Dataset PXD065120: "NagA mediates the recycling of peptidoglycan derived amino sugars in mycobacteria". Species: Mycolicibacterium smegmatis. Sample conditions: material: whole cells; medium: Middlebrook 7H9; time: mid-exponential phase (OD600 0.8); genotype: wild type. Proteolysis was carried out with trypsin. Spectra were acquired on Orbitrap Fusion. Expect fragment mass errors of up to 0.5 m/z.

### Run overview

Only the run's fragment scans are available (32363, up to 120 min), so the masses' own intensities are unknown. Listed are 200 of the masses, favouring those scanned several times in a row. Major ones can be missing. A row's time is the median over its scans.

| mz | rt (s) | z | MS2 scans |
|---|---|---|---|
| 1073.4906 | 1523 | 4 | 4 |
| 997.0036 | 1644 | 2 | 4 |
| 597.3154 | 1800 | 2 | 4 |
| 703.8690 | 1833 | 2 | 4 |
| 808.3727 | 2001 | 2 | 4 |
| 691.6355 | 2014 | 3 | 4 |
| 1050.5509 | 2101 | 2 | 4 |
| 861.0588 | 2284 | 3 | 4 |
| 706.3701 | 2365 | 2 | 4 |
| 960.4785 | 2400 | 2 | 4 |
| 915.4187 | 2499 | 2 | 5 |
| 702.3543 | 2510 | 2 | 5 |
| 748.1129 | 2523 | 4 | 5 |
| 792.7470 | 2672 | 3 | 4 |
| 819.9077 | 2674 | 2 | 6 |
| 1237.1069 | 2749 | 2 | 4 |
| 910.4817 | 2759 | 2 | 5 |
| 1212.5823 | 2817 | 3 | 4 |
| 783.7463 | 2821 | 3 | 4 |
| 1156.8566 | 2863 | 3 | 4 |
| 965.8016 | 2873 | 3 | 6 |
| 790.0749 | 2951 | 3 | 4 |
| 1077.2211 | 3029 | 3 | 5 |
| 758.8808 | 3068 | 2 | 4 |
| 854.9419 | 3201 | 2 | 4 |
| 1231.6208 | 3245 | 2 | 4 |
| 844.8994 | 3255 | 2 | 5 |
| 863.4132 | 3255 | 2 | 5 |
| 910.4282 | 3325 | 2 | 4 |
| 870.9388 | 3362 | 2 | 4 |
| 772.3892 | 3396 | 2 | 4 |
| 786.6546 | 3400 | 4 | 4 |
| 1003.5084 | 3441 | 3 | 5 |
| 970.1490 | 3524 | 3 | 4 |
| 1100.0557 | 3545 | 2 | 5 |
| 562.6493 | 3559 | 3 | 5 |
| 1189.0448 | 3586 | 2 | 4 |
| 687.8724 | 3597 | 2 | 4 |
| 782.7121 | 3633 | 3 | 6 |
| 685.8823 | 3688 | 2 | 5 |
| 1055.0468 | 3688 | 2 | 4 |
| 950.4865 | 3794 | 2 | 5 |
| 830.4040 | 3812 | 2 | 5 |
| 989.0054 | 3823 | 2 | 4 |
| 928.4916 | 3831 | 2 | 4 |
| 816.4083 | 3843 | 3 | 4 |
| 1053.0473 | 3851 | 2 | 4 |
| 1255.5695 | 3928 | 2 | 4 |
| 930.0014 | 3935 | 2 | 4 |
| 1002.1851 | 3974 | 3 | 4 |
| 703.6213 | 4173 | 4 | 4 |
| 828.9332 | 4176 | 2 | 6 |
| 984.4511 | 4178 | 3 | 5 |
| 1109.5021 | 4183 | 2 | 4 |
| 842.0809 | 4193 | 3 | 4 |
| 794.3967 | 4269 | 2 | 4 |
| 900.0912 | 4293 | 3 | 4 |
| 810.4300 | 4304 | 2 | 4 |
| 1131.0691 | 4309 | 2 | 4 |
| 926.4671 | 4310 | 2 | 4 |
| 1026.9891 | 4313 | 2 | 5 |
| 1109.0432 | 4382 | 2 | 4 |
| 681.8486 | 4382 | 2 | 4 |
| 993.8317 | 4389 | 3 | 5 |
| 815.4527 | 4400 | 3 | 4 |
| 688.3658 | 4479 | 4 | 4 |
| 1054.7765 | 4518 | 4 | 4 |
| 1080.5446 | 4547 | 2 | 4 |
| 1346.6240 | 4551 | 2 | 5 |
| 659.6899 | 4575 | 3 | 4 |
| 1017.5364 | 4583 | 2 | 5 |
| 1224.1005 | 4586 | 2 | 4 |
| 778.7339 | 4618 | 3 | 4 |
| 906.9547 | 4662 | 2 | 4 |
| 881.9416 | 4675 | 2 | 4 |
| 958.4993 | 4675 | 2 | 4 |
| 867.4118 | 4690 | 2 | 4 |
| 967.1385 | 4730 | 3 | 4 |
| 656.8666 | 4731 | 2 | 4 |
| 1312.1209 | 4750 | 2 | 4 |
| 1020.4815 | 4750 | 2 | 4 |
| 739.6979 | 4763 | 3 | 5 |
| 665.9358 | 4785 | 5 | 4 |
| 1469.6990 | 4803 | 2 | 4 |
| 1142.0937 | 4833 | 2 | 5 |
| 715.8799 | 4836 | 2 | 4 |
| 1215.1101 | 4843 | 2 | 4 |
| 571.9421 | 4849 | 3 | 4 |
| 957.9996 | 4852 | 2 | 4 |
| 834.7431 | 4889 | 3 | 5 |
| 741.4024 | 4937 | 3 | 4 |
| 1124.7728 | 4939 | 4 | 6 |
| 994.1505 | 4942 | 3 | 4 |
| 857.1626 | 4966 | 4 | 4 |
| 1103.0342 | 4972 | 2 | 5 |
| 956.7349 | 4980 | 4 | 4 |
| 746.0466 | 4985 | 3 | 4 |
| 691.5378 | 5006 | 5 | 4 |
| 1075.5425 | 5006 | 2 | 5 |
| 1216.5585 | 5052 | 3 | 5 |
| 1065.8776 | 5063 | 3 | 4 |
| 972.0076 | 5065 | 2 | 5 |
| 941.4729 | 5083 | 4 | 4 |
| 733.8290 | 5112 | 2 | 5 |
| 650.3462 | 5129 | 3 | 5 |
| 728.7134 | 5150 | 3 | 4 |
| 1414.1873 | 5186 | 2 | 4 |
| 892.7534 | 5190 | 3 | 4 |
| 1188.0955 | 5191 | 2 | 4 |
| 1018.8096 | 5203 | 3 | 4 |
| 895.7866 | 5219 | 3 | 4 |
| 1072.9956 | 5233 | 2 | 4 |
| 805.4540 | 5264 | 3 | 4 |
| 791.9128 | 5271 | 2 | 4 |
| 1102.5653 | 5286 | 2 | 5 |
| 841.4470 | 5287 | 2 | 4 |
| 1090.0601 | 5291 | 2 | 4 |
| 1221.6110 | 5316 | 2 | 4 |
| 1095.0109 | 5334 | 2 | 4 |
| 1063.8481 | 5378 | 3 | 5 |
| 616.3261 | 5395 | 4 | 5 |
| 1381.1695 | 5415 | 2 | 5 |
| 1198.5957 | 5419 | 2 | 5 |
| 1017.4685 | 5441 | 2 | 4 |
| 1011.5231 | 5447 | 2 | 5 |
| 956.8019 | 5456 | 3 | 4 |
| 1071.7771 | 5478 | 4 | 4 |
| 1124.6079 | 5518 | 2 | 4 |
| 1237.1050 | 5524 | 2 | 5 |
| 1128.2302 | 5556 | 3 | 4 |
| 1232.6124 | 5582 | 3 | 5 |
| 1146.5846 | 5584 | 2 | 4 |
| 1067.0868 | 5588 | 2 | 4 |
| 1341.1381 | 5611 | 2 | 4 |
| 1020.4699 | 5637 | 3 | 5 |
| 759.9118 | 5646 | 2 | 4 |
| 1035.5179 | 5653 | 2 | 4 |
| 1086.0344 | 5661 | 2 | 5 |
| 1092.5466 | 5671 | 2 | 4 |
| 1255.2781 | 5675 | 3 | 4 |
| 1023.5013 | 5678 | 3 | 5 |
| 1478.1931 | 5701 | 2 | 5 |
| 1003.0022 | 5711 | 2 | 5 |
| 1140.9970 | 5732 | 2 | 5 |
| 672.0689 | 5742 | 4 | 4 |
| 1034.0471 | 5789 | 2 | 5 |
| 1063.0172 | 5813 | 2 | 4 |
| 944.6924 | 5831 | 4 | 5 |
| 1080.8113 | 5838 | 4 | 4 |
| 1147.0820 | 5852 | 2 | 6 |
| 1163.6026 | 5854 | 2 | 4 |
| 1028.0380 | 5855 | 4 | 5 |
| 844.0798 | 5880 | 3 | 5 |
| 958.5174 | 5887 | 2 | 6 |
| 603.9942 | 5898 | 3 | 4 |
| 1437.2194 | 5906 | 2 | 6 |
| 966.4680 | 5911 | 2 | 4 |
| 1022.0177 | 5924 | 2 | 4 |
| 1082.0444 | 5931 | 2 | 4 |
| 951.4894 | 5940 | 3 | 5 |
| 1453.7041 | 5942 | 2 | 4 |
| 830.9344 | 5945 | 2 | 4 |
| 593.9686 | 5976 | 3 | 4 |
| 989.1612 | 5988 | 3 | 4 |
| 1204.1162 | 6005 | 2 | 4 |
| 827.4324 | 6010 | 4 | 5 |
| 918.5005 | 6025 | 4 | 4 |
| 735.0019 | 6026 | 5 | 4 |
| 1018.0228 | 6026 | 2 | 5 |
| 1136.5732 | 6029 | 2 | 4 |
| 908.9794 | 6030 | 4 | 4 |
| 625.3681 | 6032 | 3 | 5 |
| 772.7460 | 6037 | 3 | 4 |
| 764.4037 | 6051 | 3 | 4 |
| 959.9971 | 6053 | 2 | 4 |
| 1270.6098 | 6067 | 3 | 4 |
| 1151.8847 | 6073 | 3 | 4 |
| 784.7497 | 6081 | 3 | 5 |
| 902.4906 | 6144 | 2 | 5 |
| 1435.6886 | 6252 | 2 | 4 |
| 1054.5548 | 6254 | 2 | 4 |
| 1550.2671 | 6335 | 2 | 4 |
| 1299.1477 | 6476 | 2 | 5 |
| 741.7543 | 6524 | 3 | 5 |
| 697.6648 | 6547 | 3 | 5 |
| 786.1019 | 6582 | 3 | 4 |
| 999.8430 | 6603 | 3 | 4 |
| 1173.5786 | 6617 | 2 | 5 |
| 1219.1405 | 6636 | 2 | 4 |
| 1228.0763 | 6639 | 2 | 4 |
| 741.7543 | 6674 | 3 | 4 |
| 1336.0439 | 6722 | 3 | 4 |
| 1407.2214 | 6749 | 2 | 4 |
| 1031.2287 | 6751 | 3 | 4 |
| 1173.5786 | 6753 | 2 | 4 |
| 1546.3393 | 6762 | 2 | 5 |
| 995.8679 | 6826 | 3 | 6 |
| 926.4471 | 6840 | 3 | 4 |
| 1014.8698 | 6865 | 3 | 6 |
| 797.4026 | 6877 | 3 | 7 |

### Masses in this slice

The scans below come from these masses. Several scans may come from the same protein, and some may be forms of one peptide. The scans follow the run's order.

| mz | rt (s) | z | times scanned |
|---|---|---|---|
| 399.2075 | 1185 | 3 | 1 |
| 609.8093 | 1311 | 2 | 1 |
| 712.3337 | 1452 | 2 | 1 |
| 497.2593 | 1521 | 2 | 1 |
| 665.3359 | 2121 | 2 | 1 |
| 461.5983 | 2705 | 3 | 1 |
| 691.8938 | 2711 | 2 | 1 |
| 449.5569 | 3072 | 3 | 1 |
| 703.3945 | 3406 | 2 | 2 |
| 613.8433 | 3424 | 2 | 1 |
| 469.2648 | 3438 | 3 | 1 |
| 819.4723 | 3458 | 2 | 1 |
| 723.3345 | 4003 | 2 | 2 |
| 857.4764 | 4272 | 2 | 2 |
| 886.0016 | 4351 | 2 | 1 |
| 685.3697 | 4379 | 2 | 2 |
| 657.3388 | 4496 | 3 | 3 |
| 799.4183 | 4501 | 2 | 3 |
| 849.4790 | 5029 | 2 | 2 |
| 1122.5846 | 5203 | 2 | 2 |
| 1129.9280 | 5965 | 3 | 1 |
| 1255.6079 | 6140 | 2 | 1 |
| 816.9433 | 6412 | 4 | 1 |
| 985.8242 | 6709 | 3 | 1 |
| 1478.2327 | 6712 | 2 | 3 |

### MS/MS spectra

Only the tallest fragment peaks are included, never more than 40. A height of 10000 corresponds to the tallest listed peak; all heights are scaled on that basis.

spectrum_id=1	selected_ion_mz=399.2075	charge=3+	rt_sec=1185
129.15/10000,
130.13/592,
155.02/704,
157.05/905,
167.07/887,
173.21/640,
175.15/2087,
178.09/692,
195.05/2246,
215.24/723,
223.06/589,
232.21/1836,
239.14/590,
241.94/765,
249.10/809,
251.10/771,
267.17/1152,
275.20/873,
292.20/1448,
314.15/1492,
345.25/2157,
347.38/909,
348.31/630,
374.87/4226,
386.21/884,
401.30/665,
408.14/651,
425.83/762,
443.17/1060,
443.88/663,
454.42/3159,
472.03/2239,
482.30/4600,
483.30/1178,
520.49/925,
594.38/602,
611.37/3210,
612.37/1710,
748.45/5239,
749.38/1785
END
Peptide call: GVPGHHEHLGR [confident, 99%]
Protein: Glycerol-3-phosphate dehydrogenase (MSMEG_6761, A0R730)
Identified fragments: 129.15 (a2) | 157.05 (b2) | 173.21 (y3^2+) | 175.15 (y1) | 232.21 (y2) | 345.25 (y3) | 347.38 (y9^3+) | 374.87 (y6^2+) | 443.17 (y7^2+) | 472.03 (y8^2+) | 482.30 (y4) | 483.30 (y4 13C) | 520.49 (y9^2+) | 594.38 (y5-NH3) | 611.37 (y5) | 612.37 (y5 13C) | 748.45 (y6) | 749.38 (y6 13C)

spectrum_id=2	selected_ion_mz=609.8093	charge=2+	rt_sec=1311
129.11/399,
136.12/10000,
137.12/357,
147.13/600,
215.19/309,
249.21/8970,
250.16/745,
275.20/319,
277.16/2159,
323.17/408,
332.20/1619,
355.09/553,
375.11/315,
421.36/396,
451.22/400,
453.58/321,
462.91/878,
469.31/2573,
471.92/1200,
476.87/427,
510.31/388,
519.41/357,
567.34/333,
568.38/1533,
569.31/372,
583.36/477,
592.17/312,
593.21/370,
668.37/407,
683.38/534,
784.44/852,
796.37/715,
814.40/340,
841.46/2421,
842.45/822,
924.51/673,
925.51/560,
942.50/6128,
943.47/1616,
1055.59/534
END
Peptide call: YLTGTDVHGQK [confident, 99%]
Protein: Methionine--tRNA ligase (metG, I7FSA8)
Identified fragments: 129.11 (y1-H2O) | 147.13 (y1) | 249.21 (a2) | 275.20 (y2) | 277.16 (b2) | 332.20 (y3) | 421.36 (y8^2+) | 451.22 (y4-H2O) | 462.91 (y9-H2O^2+) | 469.31 (y4) | 471.92 (y9^2+) | 568.38 (y5) | 569.31 (y5 13C) | 683.38 (y6) | 784.44 (y7) | 841.46 (y8) | 842.45 (y8 13C) | 924.51 (y9-H2O) | 942.50 (y9) | 943.47 (y9 13C)

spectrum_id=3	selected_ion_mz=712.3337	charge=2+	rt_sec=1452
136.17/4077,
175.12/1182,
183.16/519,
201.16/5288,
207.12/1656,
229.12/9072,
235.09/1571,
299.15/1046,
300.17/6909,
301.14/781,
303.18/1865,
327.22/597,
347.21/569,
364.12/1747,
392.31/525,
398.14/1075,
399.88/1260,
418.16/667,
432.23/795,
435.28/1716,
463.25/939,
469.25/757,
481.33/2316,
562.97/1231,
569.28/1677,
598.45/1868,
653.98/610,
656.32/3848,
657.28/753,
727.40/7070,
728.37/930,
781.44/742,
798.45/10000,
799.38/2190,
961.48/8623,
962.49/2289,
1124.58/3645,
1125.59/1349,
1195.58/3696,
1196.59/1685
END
Peptide call: VEAYYAASHEGAR [confident, 99%]
Protein: Glycerol-3-phosphate dehydrogenase (MSMEG_6761, A0R730)
Identified fragments: 136.17 (Imm-Y) | 175.12 (y1) | 201.16 (a2) | 229.12 (b2) | 300.17 (b3) | 303.18 (y3) | 364.12 (y7^2+) | 399.88 (y8^2+) | 432.23 (y4) | 435.28 (a4) | 463.25 (b4) | 481.33 (y9^2+) | 562.97 (y10^2+) | 569.28 (y5) | 598.45 (y11^2+ or a5) | 653.98 (y12-H2O^2+) | 656.32 (y6) | 657.28 (y6 13C) | 727.40 (y7) | 728.37 (y7 13C) | 781.44 (y8-NH3) | 798.45 (y8) | 799.38 (y8 13C) | 961.48 (y9) | 962.49 (y9 13C) | 1124.58 (y10) | 1125.59 (y10 13C) | 1195.58 (y11) | 1196.59 (y11 13C)

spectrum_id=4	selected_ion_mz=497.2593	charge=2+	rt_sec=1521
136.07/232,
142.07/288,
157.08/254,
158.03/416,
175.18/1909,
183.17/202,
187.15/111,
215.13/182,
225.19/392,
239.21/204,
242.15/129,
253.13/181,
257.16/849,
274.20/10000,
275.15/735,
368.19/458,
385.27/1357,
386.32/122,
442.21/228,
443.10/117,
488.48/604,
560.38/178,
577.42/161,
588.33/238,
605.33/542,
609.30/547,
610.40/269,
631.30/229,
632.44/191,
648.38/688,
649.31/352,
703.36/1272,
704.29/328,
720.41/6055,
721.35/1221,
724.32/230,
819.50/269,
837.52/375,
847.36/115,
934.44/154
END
Peptide call: RLDGYDVR [confident, 99%]
Protein: Methionine--tRNA ligase (metG, I7FSA8)
Identified fragments: 136.07 (Imm-Y) | 157.08 (y1-H2O) | 175.18 (y1) | 257.16 (y2-NH3) | 274.20 (y2) | 368.19 (b3-NH3) | 385.27 (b3) | 386.32 (b3 13C) | 442.21 (b4) | 488.48 (parent-H2O^2+) | 588.33 (b5-NH3) | 605.33 (b5) | 609.30 (y5) | 610.40 (y5 13C) | 703.36 (b6-NH3) | 704.29 (b6-NH3 13C) | 720.41 (b6) | 721.35 (b6 13C) | 724.32 (y6) | 837.52 (y7)

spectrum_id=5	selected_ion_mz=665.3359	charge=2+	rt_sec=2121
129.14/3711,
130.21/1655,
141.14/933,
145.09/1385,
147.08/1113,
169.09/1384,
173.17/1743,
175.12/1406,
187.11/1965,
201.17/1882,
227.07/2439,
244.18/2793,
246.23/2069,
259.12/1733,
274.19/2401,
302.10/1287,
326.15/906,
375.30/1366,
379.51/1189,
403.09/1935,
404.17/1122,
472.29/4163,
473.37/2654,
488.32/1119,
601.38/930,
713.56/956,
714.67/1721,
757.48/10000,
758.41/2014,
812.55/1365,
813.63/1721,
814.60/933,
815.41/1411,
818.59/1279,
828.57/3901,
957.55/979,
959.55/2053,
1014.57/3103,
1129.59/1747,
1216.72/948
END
Peptide call: LSDGEAPATLAER [confident, 99%]
Protein: Peptidase M22 glycoprotease (MSMEI_1540, I7FGN3)
Identified fragments: 173.17 (a2) | 175.12 (y1) | 201.17 (b2) | 375.30 (y3) | 379.51 (y7^2+) | 488.32 (y4) | 757.48 (y7) | 758.41 (y7 13C) | 828.57 (y8) | 957.55 (y9) | 1014.57 (y10) | 1129.59 (y11) | 1216.72 (y12)

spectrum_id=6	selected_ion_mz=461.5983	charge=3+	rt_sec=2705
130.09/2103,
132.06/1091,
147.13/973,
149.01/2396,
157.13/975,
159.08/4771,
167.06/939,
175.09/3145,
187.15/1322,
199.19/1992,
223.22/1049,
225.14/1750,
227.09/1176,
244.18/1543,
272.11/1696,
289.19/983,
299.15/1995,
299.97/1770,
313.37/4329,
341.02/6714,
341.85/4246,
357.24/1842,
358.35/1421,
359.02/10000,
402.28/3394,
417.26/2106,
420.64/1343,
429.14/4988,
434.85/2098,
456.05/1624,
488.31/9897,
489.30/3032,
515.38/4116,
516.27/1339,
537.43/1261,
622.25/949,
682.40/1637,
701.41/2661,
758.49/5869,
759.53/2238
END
Peptide call: RIFAHGWLLNR [confident, 99%]
Protein: Methionine--tRNA ligase (metG, I7FSA8)
Identified fragments: 157.13 (y1-H2O) | 159.08 (Imm-W) | 175.09 (y1) | 272.11 (y2-NH3) | 289.19 (y2) | 313.37 (b5^2+) | 402.28 (y3) | 417.26 (b3) | 434.85 (b7^2+) | 488.31 (b4) | 489.30 (b4 13C) | 515.38 (y4) | 516.27 (y4 13C) | 682.40 (b6) | 701.41 (y5) | 758.49 (y6) | 759.53 (y6 13C)

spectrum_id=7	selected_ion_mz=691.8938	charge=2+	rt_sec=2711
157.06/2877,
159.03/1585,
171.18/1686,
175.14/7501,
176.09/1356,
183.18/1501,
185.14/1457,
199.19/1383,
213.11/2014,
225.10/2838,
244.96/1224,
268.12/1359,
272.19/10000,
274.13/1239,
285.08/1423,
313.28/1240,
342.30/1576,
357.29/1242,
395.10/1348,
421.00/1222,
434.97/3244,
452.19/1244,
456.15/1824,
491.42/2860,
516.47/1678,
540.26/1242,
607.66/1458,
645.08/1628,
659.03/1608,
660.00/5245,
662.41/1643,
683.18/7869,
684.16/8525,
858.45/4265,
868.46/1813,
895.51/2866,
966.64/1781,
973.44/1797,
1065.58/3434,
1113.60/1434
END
The same neutral mass as scan 6, in a different charge state and at about the same time. The peaks in common include scan 6's b5^2+, b7^2+ and y1.
Peptide call: RIFAHGWLLNR [confident, 99%]
Protein: Methionine--tRNA ligase (metG, I7FSA8)
Identified fragments: 157.06 (y1-H2O) | 159.03 (Imm-W) | 175.14 (y1) | 272.19 (y2-NH3) | 313.28 (b5^2+) | 434.97 (b7^2+) | 491.42 (b8^2+) | 683.18 (parent-H2O^2+) | 868.46 (b7) | 895.51 (y7) | 966.64 (y8) | 1113.60 (y9)

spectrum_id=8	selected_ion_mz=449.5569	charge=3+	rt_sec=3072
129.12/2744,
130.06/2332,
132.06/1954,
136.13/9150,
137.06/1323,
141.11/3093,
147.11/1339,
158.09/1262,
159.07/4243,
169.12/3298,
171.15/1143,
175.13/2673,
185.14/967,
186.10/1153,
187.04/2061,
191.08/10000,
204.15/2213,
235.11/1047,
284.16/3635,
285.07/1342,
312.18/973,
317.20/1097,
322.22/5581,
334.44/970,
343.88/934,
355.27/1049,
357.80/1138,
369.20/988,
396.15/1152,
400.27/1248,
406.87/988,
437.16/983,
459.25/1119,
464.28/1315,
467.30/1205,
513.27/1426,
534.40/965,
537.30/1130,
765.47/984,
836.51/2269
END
Peptide call: YWPADLHM(ox)IGK [confident, 99%]
Protein: Methionine--tRNA ligase (metG, I7FSA8)
Identified fragments: 129.12 (y1-H2O) | 136.13 (Imm-Y) | 147.11 (y1) | 159.07 (Imm-W) | 186.10 (y2-H2O) | 187.04 (y2-NH3) | 204.15 (y2) | 317.20 (y3) | 322.22 (a2) | 357.80 (y6^2+) | 464.28 (y4)

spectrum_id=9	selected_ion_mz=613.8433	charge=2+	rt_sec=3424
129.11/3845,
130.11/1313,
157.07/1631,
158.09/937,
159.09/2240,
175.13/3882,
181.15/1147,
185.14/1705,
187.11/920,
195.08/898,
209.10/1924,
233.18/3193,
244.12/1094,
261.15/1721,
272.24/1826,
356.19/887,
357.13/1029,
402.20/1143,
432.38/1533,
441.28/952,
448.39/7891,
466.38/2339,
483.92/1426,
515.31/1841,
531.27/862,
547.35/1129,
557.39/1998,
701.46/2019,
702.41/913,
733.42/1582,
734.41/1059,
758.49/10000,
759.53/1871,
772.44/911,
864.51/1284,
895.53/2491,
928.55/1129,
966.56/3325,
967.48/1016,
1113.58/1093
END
Compared with scan 7, the neutral mass is about 156.10 Da lighter. The peaks in common include scan 7's y1, y7, y8 and y9.
Peptide call: IFAHGWLLNR [confident, 99%]
Protein: Methionine--tRNA ligase (metG, I7FSA8)
Identified fragments: 157.07 (y1-H2O) | 159.09 (Imm-W) | 175.13 (y1) | 233.18 (a2) | 244.12 (b2-NH3) | 261.15 (b2) | 272.24 (y2-NH3) | 402.20 (y3) | 441.28 (a4) | 448.39 (y7^2+) | 483.92 (y8^2+) | 515.31 (y4) | 557.39 (y9^2+) | 701.46 (y5) | 702.41 (y5 13C) | 758.49 (y6) | 759.53 (y6 13C) | 895.53 (y7) | 966.56 (y8) | 967.48 (y8 13C) | 1113.58 (y9)

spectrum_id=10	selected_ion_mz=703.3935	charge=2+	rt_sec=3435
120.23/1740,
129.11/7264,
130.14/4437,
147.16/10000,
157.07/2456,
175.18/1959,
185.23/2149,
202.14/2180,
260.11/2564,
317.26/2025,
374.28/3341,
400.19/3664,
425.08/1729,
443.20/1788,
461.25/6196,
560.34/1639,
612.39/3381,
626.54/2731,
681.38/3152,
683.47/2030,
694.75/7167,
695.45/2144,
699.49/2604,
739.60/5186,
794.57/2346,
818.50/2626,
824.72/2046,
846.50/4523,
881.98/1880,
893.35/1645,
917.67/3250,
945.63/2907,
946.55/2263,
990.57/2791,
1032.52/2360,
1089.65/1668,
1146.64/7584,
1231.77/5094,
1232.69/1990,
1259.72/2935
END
Peptide call: RNEIVSFVSGGLK [confident, 99%]
Protein: Methionine--tRNA ligase (metG, I7FSA8)
Identified fragments: 120.23 (Imm-F) | 129.11 (a1) | 147.16 (y1) | 260.11 (y2) | 317.26 (y3) | 374.28 (y4) | 400.19 (b3) | 461.25 (y5) | 560.34 (y6) | 612.39 (b5) | 681.38 (b6-H2O) | 694.75 (parent-H2O^2+) | 699.49 (b6) | 794.57 (y8) | 818.50 (a7) | 846.50 (b7) | 945.63 (b8) | 1032.52 (b9) | 1089.65 (b10) | 1146.64 (b11) | 1259.72 (b12)

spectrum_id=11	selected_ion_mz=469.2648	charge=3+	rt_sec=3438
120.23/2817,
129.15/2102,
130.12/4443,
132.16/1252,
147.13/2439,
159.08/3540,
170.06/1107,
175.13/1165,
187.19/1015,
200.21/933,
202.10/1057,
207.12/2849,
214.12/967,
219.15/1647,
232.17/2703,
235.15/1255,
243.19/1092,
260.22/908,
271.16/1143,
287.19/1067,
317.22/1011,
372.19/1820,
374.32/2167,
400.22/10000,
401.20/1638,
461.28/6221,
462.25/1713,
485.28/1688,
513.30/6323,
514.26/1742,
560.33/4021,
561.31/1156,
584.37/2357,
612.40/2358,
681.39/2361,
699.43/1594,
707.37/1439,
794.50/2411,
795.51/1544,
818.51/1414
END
The same neutral mass as scan 10, at another charge and at about the same time. Shared peaks include that scan's b6, y1, y2, y3, y4, y5, y6 and y8.
Peptide call: RNEIVSFVSGGLK [confident, 99%]
Protein: Methionine--tRNA ligase (metG, I7FSA8)
Identified fragments: 120.23 (Imm-F) | 129.15 (a1 or y1-H2O) | 130.12 (y1-NH3) | 147.13 (y1) | 159.08 (y3^2+) | 243.19 (a2 or y2-NH3) | 260.22 (y2) | 271.16 (b2) | 317.22 (y3) | 372.19 (a3) | 374.32 (y4) | 400.22 (b3) | 401.20 (b3 13C) | 461.28 (y5) | 462.25 (y5 13C) | 485.28 (a4) | 513.30 (b4) | 514.26 (b4 13C) | 560.33 (y6) | 561.31 (y6 13C) | 584.37 (a5) | 612.40 (b5) | 681.39 (b6-H2O) | 699.43 (b6) | 707.37 (y7) | 794.50 (y8) | 795.51 (y8 13C)

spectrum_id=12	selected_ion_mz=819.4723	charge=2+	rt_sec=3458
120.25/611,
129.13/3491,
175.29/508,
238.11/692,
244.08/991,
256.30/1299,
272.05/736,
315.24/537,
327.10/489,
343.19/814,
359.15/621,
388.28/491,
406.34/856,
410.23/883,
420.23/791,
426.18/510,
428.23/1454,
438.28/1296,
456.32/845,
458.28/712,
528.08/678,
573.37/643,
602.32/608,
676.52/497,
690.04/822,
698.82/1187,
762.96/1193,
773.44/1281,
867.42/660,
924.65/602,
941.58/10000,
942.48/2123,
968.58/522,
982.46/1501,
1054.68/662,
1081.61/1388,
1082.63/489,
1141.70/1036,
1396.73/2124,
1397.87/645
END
Peptide call: IKPGTSLPAPSGIFPR [confident, 99%]
Protein: Methionine--tRNA ligase (metG, I7FSA8)
Identified fragments: 120.25 (Imm-F) | 175.29 (y1) | 272.05 (y2) | 528.08 (y10^2+) | 676.52 (y6) | 690.04 (y14-H2O^2+) | 698.82 (y14^2+) | 762.96 (y15^2+) | 773.44 (y7) | 924.65 (y9-NH3) | 941.58 (y9) | 942.48 (y9 13C) | 1054.68 (y10) | 1141.70 (y11) | 1396.73 (y14) | 1397.87 (y14 13C)

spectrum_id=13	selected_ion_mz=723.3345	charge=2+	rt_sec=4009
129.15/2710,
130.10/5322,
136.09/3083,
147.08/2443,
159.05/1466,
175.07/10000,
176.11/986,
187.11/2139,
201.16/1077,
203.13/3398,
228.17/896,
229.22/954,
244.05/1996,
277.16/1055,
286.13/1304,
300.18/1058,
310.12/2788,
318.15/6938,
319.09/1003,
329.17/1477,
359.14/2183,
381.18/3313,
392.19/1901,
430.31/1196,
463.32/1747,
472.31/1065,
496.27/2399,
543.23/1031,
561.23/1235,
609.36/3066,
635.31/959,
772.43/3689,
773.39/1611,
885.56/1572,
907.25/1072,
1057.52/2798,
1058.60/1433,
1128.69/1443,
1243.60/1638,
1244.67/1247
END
Peptide call: MADAGDIYLDAYK [confident, 99%]
Protein: Methionine--tRNA ligase (metG, I7FSA8)
Identified fragments: 129.15 (y1-H2O) | 130.10 (y1-NH3) | 136.09 (Imm-Y) | 147.08 (y1) | 175.07 (a2) | 203.13 (b2) | 300.18 (b3-H2O) | 310.12 (y2) | 318.15 (b3) | 381.18 (y3) | 496.27 (y4) | 543.23 (b6-H2O) | 561.23 (b6) | 609.36 (y5) | 772.43 (y6) | 773.39 (y6 13C) | 885.56 (y7) | 1057.52 (y9) | 1058.60 (y9 13C) | 1128.69 (y10) | 1243.60 (y11) | 1244.67 (y11 13C)

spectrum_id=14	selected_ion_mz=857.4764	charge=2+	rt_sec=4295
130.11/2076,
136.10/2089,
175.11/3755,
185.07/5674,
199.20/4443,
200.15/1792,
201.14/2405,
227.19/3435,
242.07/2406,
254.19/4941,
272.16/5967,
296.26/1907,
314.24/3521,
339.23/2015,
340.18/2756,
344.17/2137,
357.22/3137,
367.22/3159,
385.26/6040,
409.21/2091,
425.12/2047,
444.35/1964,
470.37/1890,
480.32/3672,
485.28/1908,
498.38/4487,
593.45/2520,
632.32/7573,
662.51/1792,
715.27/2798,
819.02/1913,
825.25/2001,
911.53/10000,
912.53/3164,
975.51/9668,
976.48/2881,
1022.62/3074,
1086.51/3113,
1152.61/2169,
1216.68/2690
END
Peptide call: IASLLLQPVM(ox)PESTAK [fairly confident, 90%]
Protein: Methionine--tRNA ligase (metG, I7FSA8)
Identified fragments: 130.11 (y1-NH3) | 185.07 (b2) | 201.14 (y2-NH3) | 254.19 (b3-H2O) | 272.16 (b3) | 357.22 (a4) | 367.22 (b4-H2O) | 385.26 (b4) | 470.37 (a5) | 480.32 (b5-H2O) | 498.38 (b5) | 593.45 (b6-H2O) | 632.32 (y6) | 975.51 (y9) | 976.48 (y9 13C) | 1086.51 (y10-NH3) | 1216.68 (y11)

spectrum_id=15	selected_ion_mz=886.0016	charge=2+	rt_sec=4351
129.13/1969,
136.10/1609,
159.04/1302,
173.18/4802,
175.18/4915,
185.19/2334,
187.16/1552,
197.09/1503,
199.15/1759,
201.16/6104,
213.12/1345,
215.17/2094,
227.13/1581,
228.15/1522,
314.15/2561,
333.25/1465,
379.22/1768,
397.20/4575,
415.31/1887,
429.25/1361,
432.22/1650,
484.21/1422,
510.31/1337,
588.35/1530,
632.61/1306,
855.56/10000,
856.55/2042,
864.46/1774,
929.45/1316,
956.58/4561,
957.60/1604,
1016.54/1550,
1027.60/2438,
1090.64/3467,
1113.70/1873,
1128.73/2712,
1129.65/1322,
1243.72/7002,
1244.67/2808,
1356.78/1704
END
Peptide call: TVLTIDTATPAVSAGVVR [confident, 99%]
Protein: Peptidase M22 glycoprotease (MSMEI_1540, I7FGN3)
Identified fragments: 173.18 (a2) | 175.18 (y1) | 201.16 (b2) | 314.15 (b3) | 397.20 (b4-H2O) | 415.31 (b4) | 510.31 (b5-H2O) | 588.35 (y6) | 855.56 (y9) | 856.55 (y9 13C) | 956.58 (y10) | 957.60 (y10 13C) | 1027.60 (y11) | 1128.73 (y12) | 1129.65 (y12 13C) | 1243.72 (y13) | 1244.67 (y13 13C) | 1356.78 (y14)

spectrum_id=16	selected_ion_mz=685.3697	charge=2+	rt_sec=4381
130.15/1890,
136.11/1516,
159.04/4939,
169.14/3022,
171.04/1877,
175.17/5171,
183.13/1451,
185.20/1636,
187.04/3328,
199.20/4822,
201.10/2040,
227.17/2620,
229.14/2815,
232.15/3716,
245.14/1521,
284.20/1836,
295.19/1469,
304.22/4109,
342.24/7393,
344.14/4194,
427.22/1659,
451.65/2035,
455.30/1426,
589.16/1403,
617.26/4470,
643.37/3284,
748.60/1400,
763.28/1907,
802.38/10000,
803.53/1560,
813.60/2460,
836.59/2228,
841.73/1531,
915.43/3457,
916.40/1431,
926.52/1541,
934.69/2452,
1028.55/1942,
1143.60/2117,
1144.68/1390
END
Peptide call: LLDLLGQPTDER [confident, 99%]
Protein: Methionine--tRNA ligase (metG, I7FSA8)
Identified fragments: 175.17 (y1) | 199.20 (a2) | 227.17 (b2) | 304.22 (y2) | 342.24 (b3) | 427.22 (a4) | 455.30 (b4) | 617.26 (y5) | 802.38 (y7) | 803.53 (y7 13C) | 915.43 (y8) | 916.40 (y8 13C) | 1028.55 (y9) | 1143.60 (y10) | 1144.68 (y10 13C)

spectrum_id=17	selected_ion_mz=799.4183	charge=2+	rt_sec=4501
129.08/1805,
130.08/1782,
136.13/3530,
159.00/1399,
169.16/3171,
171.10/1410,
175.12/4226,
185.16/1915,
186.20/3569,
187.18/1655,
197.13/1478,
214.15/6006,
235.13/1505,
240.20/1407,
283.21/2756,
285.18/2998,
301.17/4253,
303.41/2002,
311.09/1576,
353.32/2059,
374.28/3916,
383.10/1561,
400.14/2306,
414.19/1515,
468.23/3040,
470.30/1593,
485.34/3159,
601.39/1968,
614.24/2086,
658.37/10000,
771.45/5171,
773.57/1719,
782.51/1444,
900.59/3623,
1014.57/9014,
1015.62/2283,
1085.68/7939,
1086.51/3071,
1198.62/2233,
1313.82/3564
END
Peptide call: VNADLANELGNLAQR [confident, 99%]
Protein: Methionine--tRNA ligase (metG, I7FSA8)
Identified fragments: 175.12 (y1) | 186.20 (a2) | 197.13 (b2-NH3) | 214.15 (b2) | 285.18 (b3) | 374.28 (y3) | 383.10 (b4-NH3) | 400.14 (b4) | 470.30 (y4-NH3) | 485.34 (a5) | 601.39 (y5) | 658.37 (y6) | 771.45 (y7) | 900.59 (y8) | 1014.57 (y9) | 1015.62 (y9 13C) | 1085.68 (y10) | 1086.51 (y10 13C) | 1198.62 (y11) | 1313.82 (y12)

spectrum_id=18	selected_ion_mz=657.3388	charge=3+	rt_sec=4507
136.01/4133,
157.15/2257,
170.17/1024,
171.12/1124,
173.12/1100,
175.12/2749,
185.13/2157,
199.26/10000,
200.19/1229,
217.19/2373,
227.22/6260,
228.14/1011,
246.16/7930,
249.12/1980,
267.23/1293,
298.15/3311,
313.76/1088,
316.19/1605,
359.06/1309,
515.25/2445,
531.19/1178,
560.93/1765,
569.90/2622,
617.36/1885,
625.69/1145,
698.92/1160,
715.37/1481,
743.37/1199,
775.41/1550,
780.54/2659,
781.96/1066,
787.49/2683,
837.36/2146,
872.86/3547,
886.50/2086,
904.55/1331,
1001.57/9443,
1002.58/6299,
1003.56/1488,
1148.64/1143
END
Peptide call: LLALYEEHPEFIGPDAR [confident, 99%]
Protein: Methionine--tRNA ligase (metG, I7FSA8)
Identified fragments: 136.01 (Imm-Y) | 157.15 (y1-H2O) | 175.12 (y1) | 199.26 (a2) | 227.22 (b2) | 246.16 (y2) | 298.15 (b3) | 515.25 (y5) | 560.93 (y10-H2O^2+) | 569.90 (y10^2+) | 698.92 (y12^2+) | 775.41 (y7) | 780.54 (y13^2+) | 837.36 (y14^2+) | 872.86 (y15^2+) | 904.55 (y8) | 1001.57 (y9) | 1002.58 (y9 13C)

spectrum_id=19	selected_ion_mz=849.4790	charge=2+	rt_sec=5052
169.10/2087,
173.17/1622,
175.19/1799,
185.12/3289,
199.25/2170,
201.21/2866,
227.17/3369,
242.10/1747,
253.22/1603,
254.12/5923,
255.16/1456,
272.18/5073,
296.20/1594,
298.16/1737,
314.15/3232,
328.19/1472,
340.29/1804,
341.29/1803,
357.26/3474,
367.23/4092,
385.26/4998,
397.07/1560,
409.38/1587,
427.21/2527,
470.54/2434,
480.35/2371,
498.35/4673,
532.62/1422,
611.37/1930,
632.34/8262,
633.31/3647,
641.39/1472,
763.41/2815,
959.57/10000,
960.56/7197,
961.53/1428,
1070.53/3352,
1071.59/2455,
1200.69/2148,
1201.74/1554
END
Against scan 14, this peptide measures about 15.99 Da lighter. Shared peaks include scan 14's b2, b3, b4, b5 and y6. Moved by the same mass: that scan's y9 to 959.57, y11 to 1200.69.
Peptide call: IASLLLQPVMPESTAK [confident, 99%]
Protein: Methionine--tRNA ligase (metG, I7FSA8)
Identified fragments: 185.12 (b2) | 201.21 (y2-NH3) | 254.12 (b3-H2O) | 272.18 (b3) | 357.26 (a4) | 367.23 (b4-H2O) | 385.26 (b4) | 480.35 (b5-H2O) | 498.35 (b5) | 611.37 (b6) | 632.34 (y6) | 633.31 (y6 13C) | 763.41 (y7) | 959.57 (y9) | 960.56 (y9 13C) | 1070.53 (y10-NH3) | 1071.59 (y10-NH3 13C) | 1200.69 (y11) | 1201.74 (y11 13C)

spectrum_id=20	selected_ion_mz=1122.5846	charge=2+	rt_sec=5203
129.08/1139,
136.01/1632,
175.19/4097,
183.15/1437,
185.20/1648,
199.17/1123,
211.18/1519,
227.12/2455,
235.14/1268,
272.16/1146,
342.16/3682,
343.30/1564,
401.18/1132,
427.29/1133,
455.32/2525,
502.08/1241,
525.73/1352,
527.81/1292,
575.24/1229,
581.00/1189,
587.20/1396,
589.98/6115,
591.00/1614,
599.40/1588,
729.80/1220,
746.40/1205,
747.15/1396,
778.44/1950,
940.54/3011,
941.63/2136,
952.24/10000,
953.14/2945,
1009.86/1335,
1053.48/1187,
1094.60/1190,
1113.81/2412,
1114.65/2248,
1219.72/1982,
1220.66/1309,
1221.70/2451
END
Relative to scan 16, the neutral mass is about 874.43 Da heavier. The peaks in common include scan 16's b2, b3, b4 and y1.
Peptide call: LLDLLGQPTDERDFSAIANR [fairly confident, 90%]
Protein: Methionine--tRNA ligase (metG, I7FSA8)
Identified fragments: 175.19 (y1) | 199.17 (a2) | 227.12 (b2) | 272.16 (y2-NH3) | 342.16 (b3) | 427.29 (a4) | 455.32 (b4) | 581.00 (y10-H2O^2+) | 589.98 (y10^2+) | 746.40 (y13^2+) | 778.44 (y7) | 952.24 (y17^2+) | 1009.86 (y18^2+) | 1113.81 (parent-H2O^2+)

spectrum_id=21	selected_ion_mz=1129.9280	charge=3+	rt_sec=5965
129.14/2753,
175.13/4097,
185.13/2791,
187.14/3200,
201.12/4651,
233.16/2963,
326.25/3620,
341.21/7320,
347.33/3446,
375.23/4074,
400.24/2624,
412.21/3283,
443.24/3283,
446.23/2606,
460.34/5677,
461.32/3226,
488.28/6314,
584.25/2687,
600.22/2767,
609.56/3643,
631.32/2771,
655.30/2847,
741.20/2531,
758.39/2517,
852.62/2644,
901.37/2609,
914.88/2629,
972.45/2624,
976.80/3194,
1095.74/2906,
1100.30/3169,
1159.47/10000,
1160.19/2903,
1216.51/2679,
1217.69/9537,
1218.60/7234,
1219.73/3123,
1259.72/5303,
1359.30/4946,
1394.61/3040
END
Peptide call: LFGGLIAAQSLGAAGATVDDDKVPQSLHAYFVR [fairly confident, 90%]
Protein: Acyl-CoA thioesterase (MSMEI_6047, I7FUC6)
Identified fragments: 175.13 (y1) | 233.16 (a2) | 375.23 (b4) | 488.28 (b5) | 584.25 (y4) | 609.56 (y10^2+) | 655.30 (y5) | 914.88 (b20^2+) | 972.45 (b21^2+) | 1159.47 (y22^2+) | 1217.69 (y10) | 1218.60 (y10 13C) | 1394.61 (y27^2+)

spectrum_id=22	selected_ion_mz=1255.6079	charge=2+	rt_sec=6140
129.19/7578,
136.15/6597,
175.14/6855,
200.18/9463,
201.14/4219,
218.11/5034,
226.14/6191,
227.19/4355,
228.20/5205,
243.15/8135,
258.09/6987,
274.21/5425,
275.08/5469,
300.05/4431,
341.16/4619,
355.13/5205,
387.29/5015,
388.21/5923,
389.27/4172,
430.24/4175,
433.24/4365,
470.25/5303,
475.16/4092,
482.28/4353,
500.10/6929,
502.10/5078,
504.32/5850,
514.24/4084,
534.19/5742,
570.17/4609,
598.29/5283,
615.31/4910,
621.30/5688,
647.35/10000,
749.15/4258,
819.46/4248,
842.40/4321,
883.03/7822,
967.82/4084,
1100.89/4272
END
Peptide call: LEFDAAVPKDPEIDFSDAFEVR [fairly confident, 90%]
Protein: Acyl-CoA thioesterase (MSMEI_6047, I7FUC6)
Identified fragments: 175.14 (y1) | 243.15 (b2) | 274.21 (y2) | 621.30 (y5) | 647.35 (b6) | 883.03 (y15^2+)

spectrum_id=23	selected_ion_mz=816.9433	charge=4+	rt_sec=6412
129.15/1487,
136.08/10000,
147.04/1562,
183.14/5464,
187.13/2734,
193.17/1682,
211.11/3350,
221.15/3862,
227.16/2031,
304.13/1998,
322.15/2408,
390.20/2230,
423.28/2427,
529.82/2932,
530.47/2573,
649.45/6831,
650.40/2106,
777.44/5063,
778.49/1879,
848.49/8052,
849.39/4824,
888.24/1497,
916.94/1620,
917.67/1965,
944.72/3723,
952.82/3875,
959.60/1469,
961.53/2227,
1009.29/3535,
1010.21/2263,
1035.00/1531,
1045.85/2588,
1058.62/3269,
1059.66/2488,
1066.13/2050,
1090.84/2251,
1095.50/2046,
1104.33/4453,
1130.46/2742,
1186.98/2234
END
Peptide call: YGTLTDELLEIIAHRPDLGVPLAGAPEYLK [confident, 99%]
Protein: Glycerol-3-phosphate dehydrogenase (MSMEG_6761, A0R730)
Identified fragments: 129.15 (y1-H2O) | 136.08 (Imm-Y) | 147.04 (y1) | 193.17 (a2) | 221.15 (b2) | 304.13 (b3-H2O) | 322.15 (b3) | 423.28 (y3) | 529.82 (y10^2+) | 649.45 (y5) | 650.40 (y5 13C) | 777.44 (y7) | 778.49 (y7 13C) | 848.49 (y8) | 849.39 (y8 13C) | 916.94 (y17^2+) | 952.82 (y18^2+) | 961.53 (y9) | 1009.29 (y19^2+) | 1058.62 (y10) | 1059.66 (y10 13C) | 1104.33 (b20^2+) | 1130.46 (y21^2+) | 1186.98 (y22^2+)

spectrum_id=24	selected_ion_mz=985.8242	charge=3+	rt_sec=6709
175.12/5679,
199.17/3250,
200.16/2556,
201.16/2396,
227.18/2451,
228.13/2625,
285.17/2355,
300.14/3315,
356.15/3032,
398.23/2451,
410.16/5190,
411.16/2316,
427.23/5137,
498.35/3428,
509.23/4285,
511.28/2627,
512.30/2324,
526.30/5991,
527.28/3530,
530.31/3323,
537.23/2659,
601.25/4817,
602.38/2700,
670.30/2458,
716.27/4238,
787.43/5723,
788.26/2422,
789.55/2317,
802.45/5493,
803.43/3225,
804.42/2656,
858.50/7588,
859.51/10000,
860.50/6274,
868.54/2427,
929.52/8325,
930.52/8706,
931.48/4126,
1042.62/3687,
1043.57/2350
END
Peptide call: NLGAAVPDPGEFTDEDTALLAAADALLER [fairly confident, 90%]
Protein: Methionine--tRNA ligase (metG, I7FSA8)
Identified fragments: 175.12 (y1) | 228.13 (b2) | 285.17 (b3) | 356.15 (b4) | 410.16 (b5-NH3) | 427.23 (b5) | 509.23 (b6-NH3) | 511.28 (b11^2+) | 526.30 (b6) | 530.31 (y4) | 601.25 (y5) | 716.27 (y6) | 787.43 (y7) | 788.26 (y7 13C) | 858.50 (y8) | 929.52 (y9) | 1042.62 (y10) | 1043.57 (y10 13C)

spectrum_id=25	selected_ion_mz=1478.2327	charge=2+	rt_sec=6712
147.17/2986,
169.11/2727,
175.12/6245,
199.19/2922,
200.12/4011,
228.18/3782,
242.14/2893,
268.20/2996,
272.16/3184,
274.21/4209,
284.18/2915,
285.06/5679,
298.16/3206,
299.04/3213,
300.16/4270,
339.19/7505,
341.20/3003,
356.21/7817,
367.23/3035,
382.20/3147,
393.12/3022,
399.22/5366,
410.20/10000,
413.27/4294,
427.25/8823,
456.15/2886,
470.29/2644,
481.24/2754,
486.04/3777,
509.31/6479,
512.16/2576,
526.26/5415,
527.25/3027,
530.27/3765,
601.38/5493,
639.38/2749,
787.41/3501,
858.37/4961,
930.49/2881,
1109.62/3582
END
Same neutral mass as scan 24, in a different charge state and at about the same time. The peaks in common include scan 24's b4, b5, b6, y1, y4, y5, y7 and y8.
Peptide call: NLGAAVPDPGEFTDEDTALLAAADALLER [fairly confident, 90%]
Protein: Methionine--tRNA ligase (metG, I7FSA8)
Identified fragments: 175.12 (y1) | 200.12 (a2) | 228.18 (b2) | 268.20 (b3-NH3) | 285.06 (b3) | 339.19 (b4-NH3) | 356.21 (b4) | 399.22 (a5 or y3-H2O) | 410.20 (b5-NH3) | 427.25 (b5) | 509.31 (b6-NH3) | 526.26 (b6) | 530.27 (y4) | 601.38 (y5) | 787.41 (y7) | 858.37 (y8) | 1109.62 (y21^2+)

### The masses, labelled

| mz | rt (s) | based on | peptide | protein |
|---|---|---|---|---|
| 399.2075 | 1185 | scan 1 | GVPGHHEHLGR | Glycerol-3-phosphate dehydrogenase (A0R730) |
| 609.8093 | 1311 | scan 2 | YLTGTDVHGQK | metG |
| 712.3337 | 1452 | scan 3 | VEAYYAASHEGAR | Glycerol-3-phosphate dehydrogenase (A0R730) |
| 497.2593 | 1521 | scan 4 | RLDGYDVR | metG |
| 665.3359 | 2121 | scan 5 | LSDGEAPATLAER | Peptidase M22 glycoprotease (I7FGN3) |
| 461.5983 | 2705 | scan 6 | RIFAHGWLLNR | metG |
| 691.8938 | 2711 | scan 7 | RIFAHGWLLNR | metG |
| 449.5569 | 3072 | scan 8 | YWPADLHM(ox)IGK | metG |
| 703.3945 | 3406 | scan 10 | RNEIVSFVSGGLK | metG |
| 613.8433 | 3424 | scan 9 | IFAHGWLLNR | metG |
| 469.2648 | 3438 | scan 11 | RNEIVSFVSGGLK | metG |
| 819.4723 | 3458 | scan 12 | IKPGTSLPAPSGIFPR | metG |
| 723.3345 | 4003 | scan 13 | MADAGDIYLDAYK | metG |
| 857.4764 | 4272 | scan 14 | IASLLLQPVM(ox)PESTAK | metG |
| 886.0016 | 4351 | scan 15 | TVLTIDTATPAVSAGVVR | Peptidase M22 glycoprotease (I7FGN3) |
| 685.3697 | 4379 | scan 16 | LLDLLGQPTDER | metG |
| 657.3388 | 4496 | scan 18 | LLALYEEHPEFIGPDAR | metG |
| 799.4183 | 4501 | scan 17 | VNADLANELGNLAQR | metG |
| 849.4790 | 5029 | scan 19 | IASLLLQPVMPESTAK | metG |
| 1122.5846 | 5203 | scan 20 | LLDLLGQPTDERDFSAIANR | metG |
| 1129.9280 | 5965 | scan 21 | LFGGLIAAQSLGAAGATVDDDKVPQSLHAYFVR | Acyl-CoA thioesterase (I7FUC6) |
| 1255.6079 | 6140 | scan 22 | LEFDAAVPKDPEIDFSDAFEVR | Acyl-CoA thioesterase (I7FUC6) |
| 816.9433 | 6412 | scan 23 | YGTLTDELLEIIAHRPDLGVPLAGAPEYLK | Glycerol-3-phosphate dehydrogenase (A0R730) |
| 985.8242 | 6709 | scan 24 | NLGAAVPDPGEFTDEDTALLAAADALLER | metG |
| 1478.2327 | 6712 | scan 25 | NLGAAVPDPGEFTDEDTALLAAADALLER | metG |

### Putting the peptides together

- Scans 1, 3 and 23: 3 peptides of Glycerol-3-phosphate dehydrogenase (MSMEG_6761, A0R730). These scans cover residues 137-147 and 442-484 of its 568 residues.
- Scans 2, 4, 6, 7, 8, 9, 10, 11, 12, 13, 14, 16, 17, 18, 19, 20, 24 and 25: 14 peptides of Methionine--tRNA ligase (metG, I7FSA8). These scans cover residues 37-55, 111-123, 175-204, 254-264, 288-298, 349-363, 371-399 and 460-511 of its 515 residues.
- Scans 5 and 15: 2 peptides of Peptidase M22 glycoprotease (MSMEI_1540, I7FGN3). These scans cover residues 8-38 of its 218 residues.
- Scans 21 and 22: 2 peptides of Acyl-CoA thioesterase (MSMEI_6047, I7FUC6). These scans cover residues 33-65 and 124-145 of its 265 residues.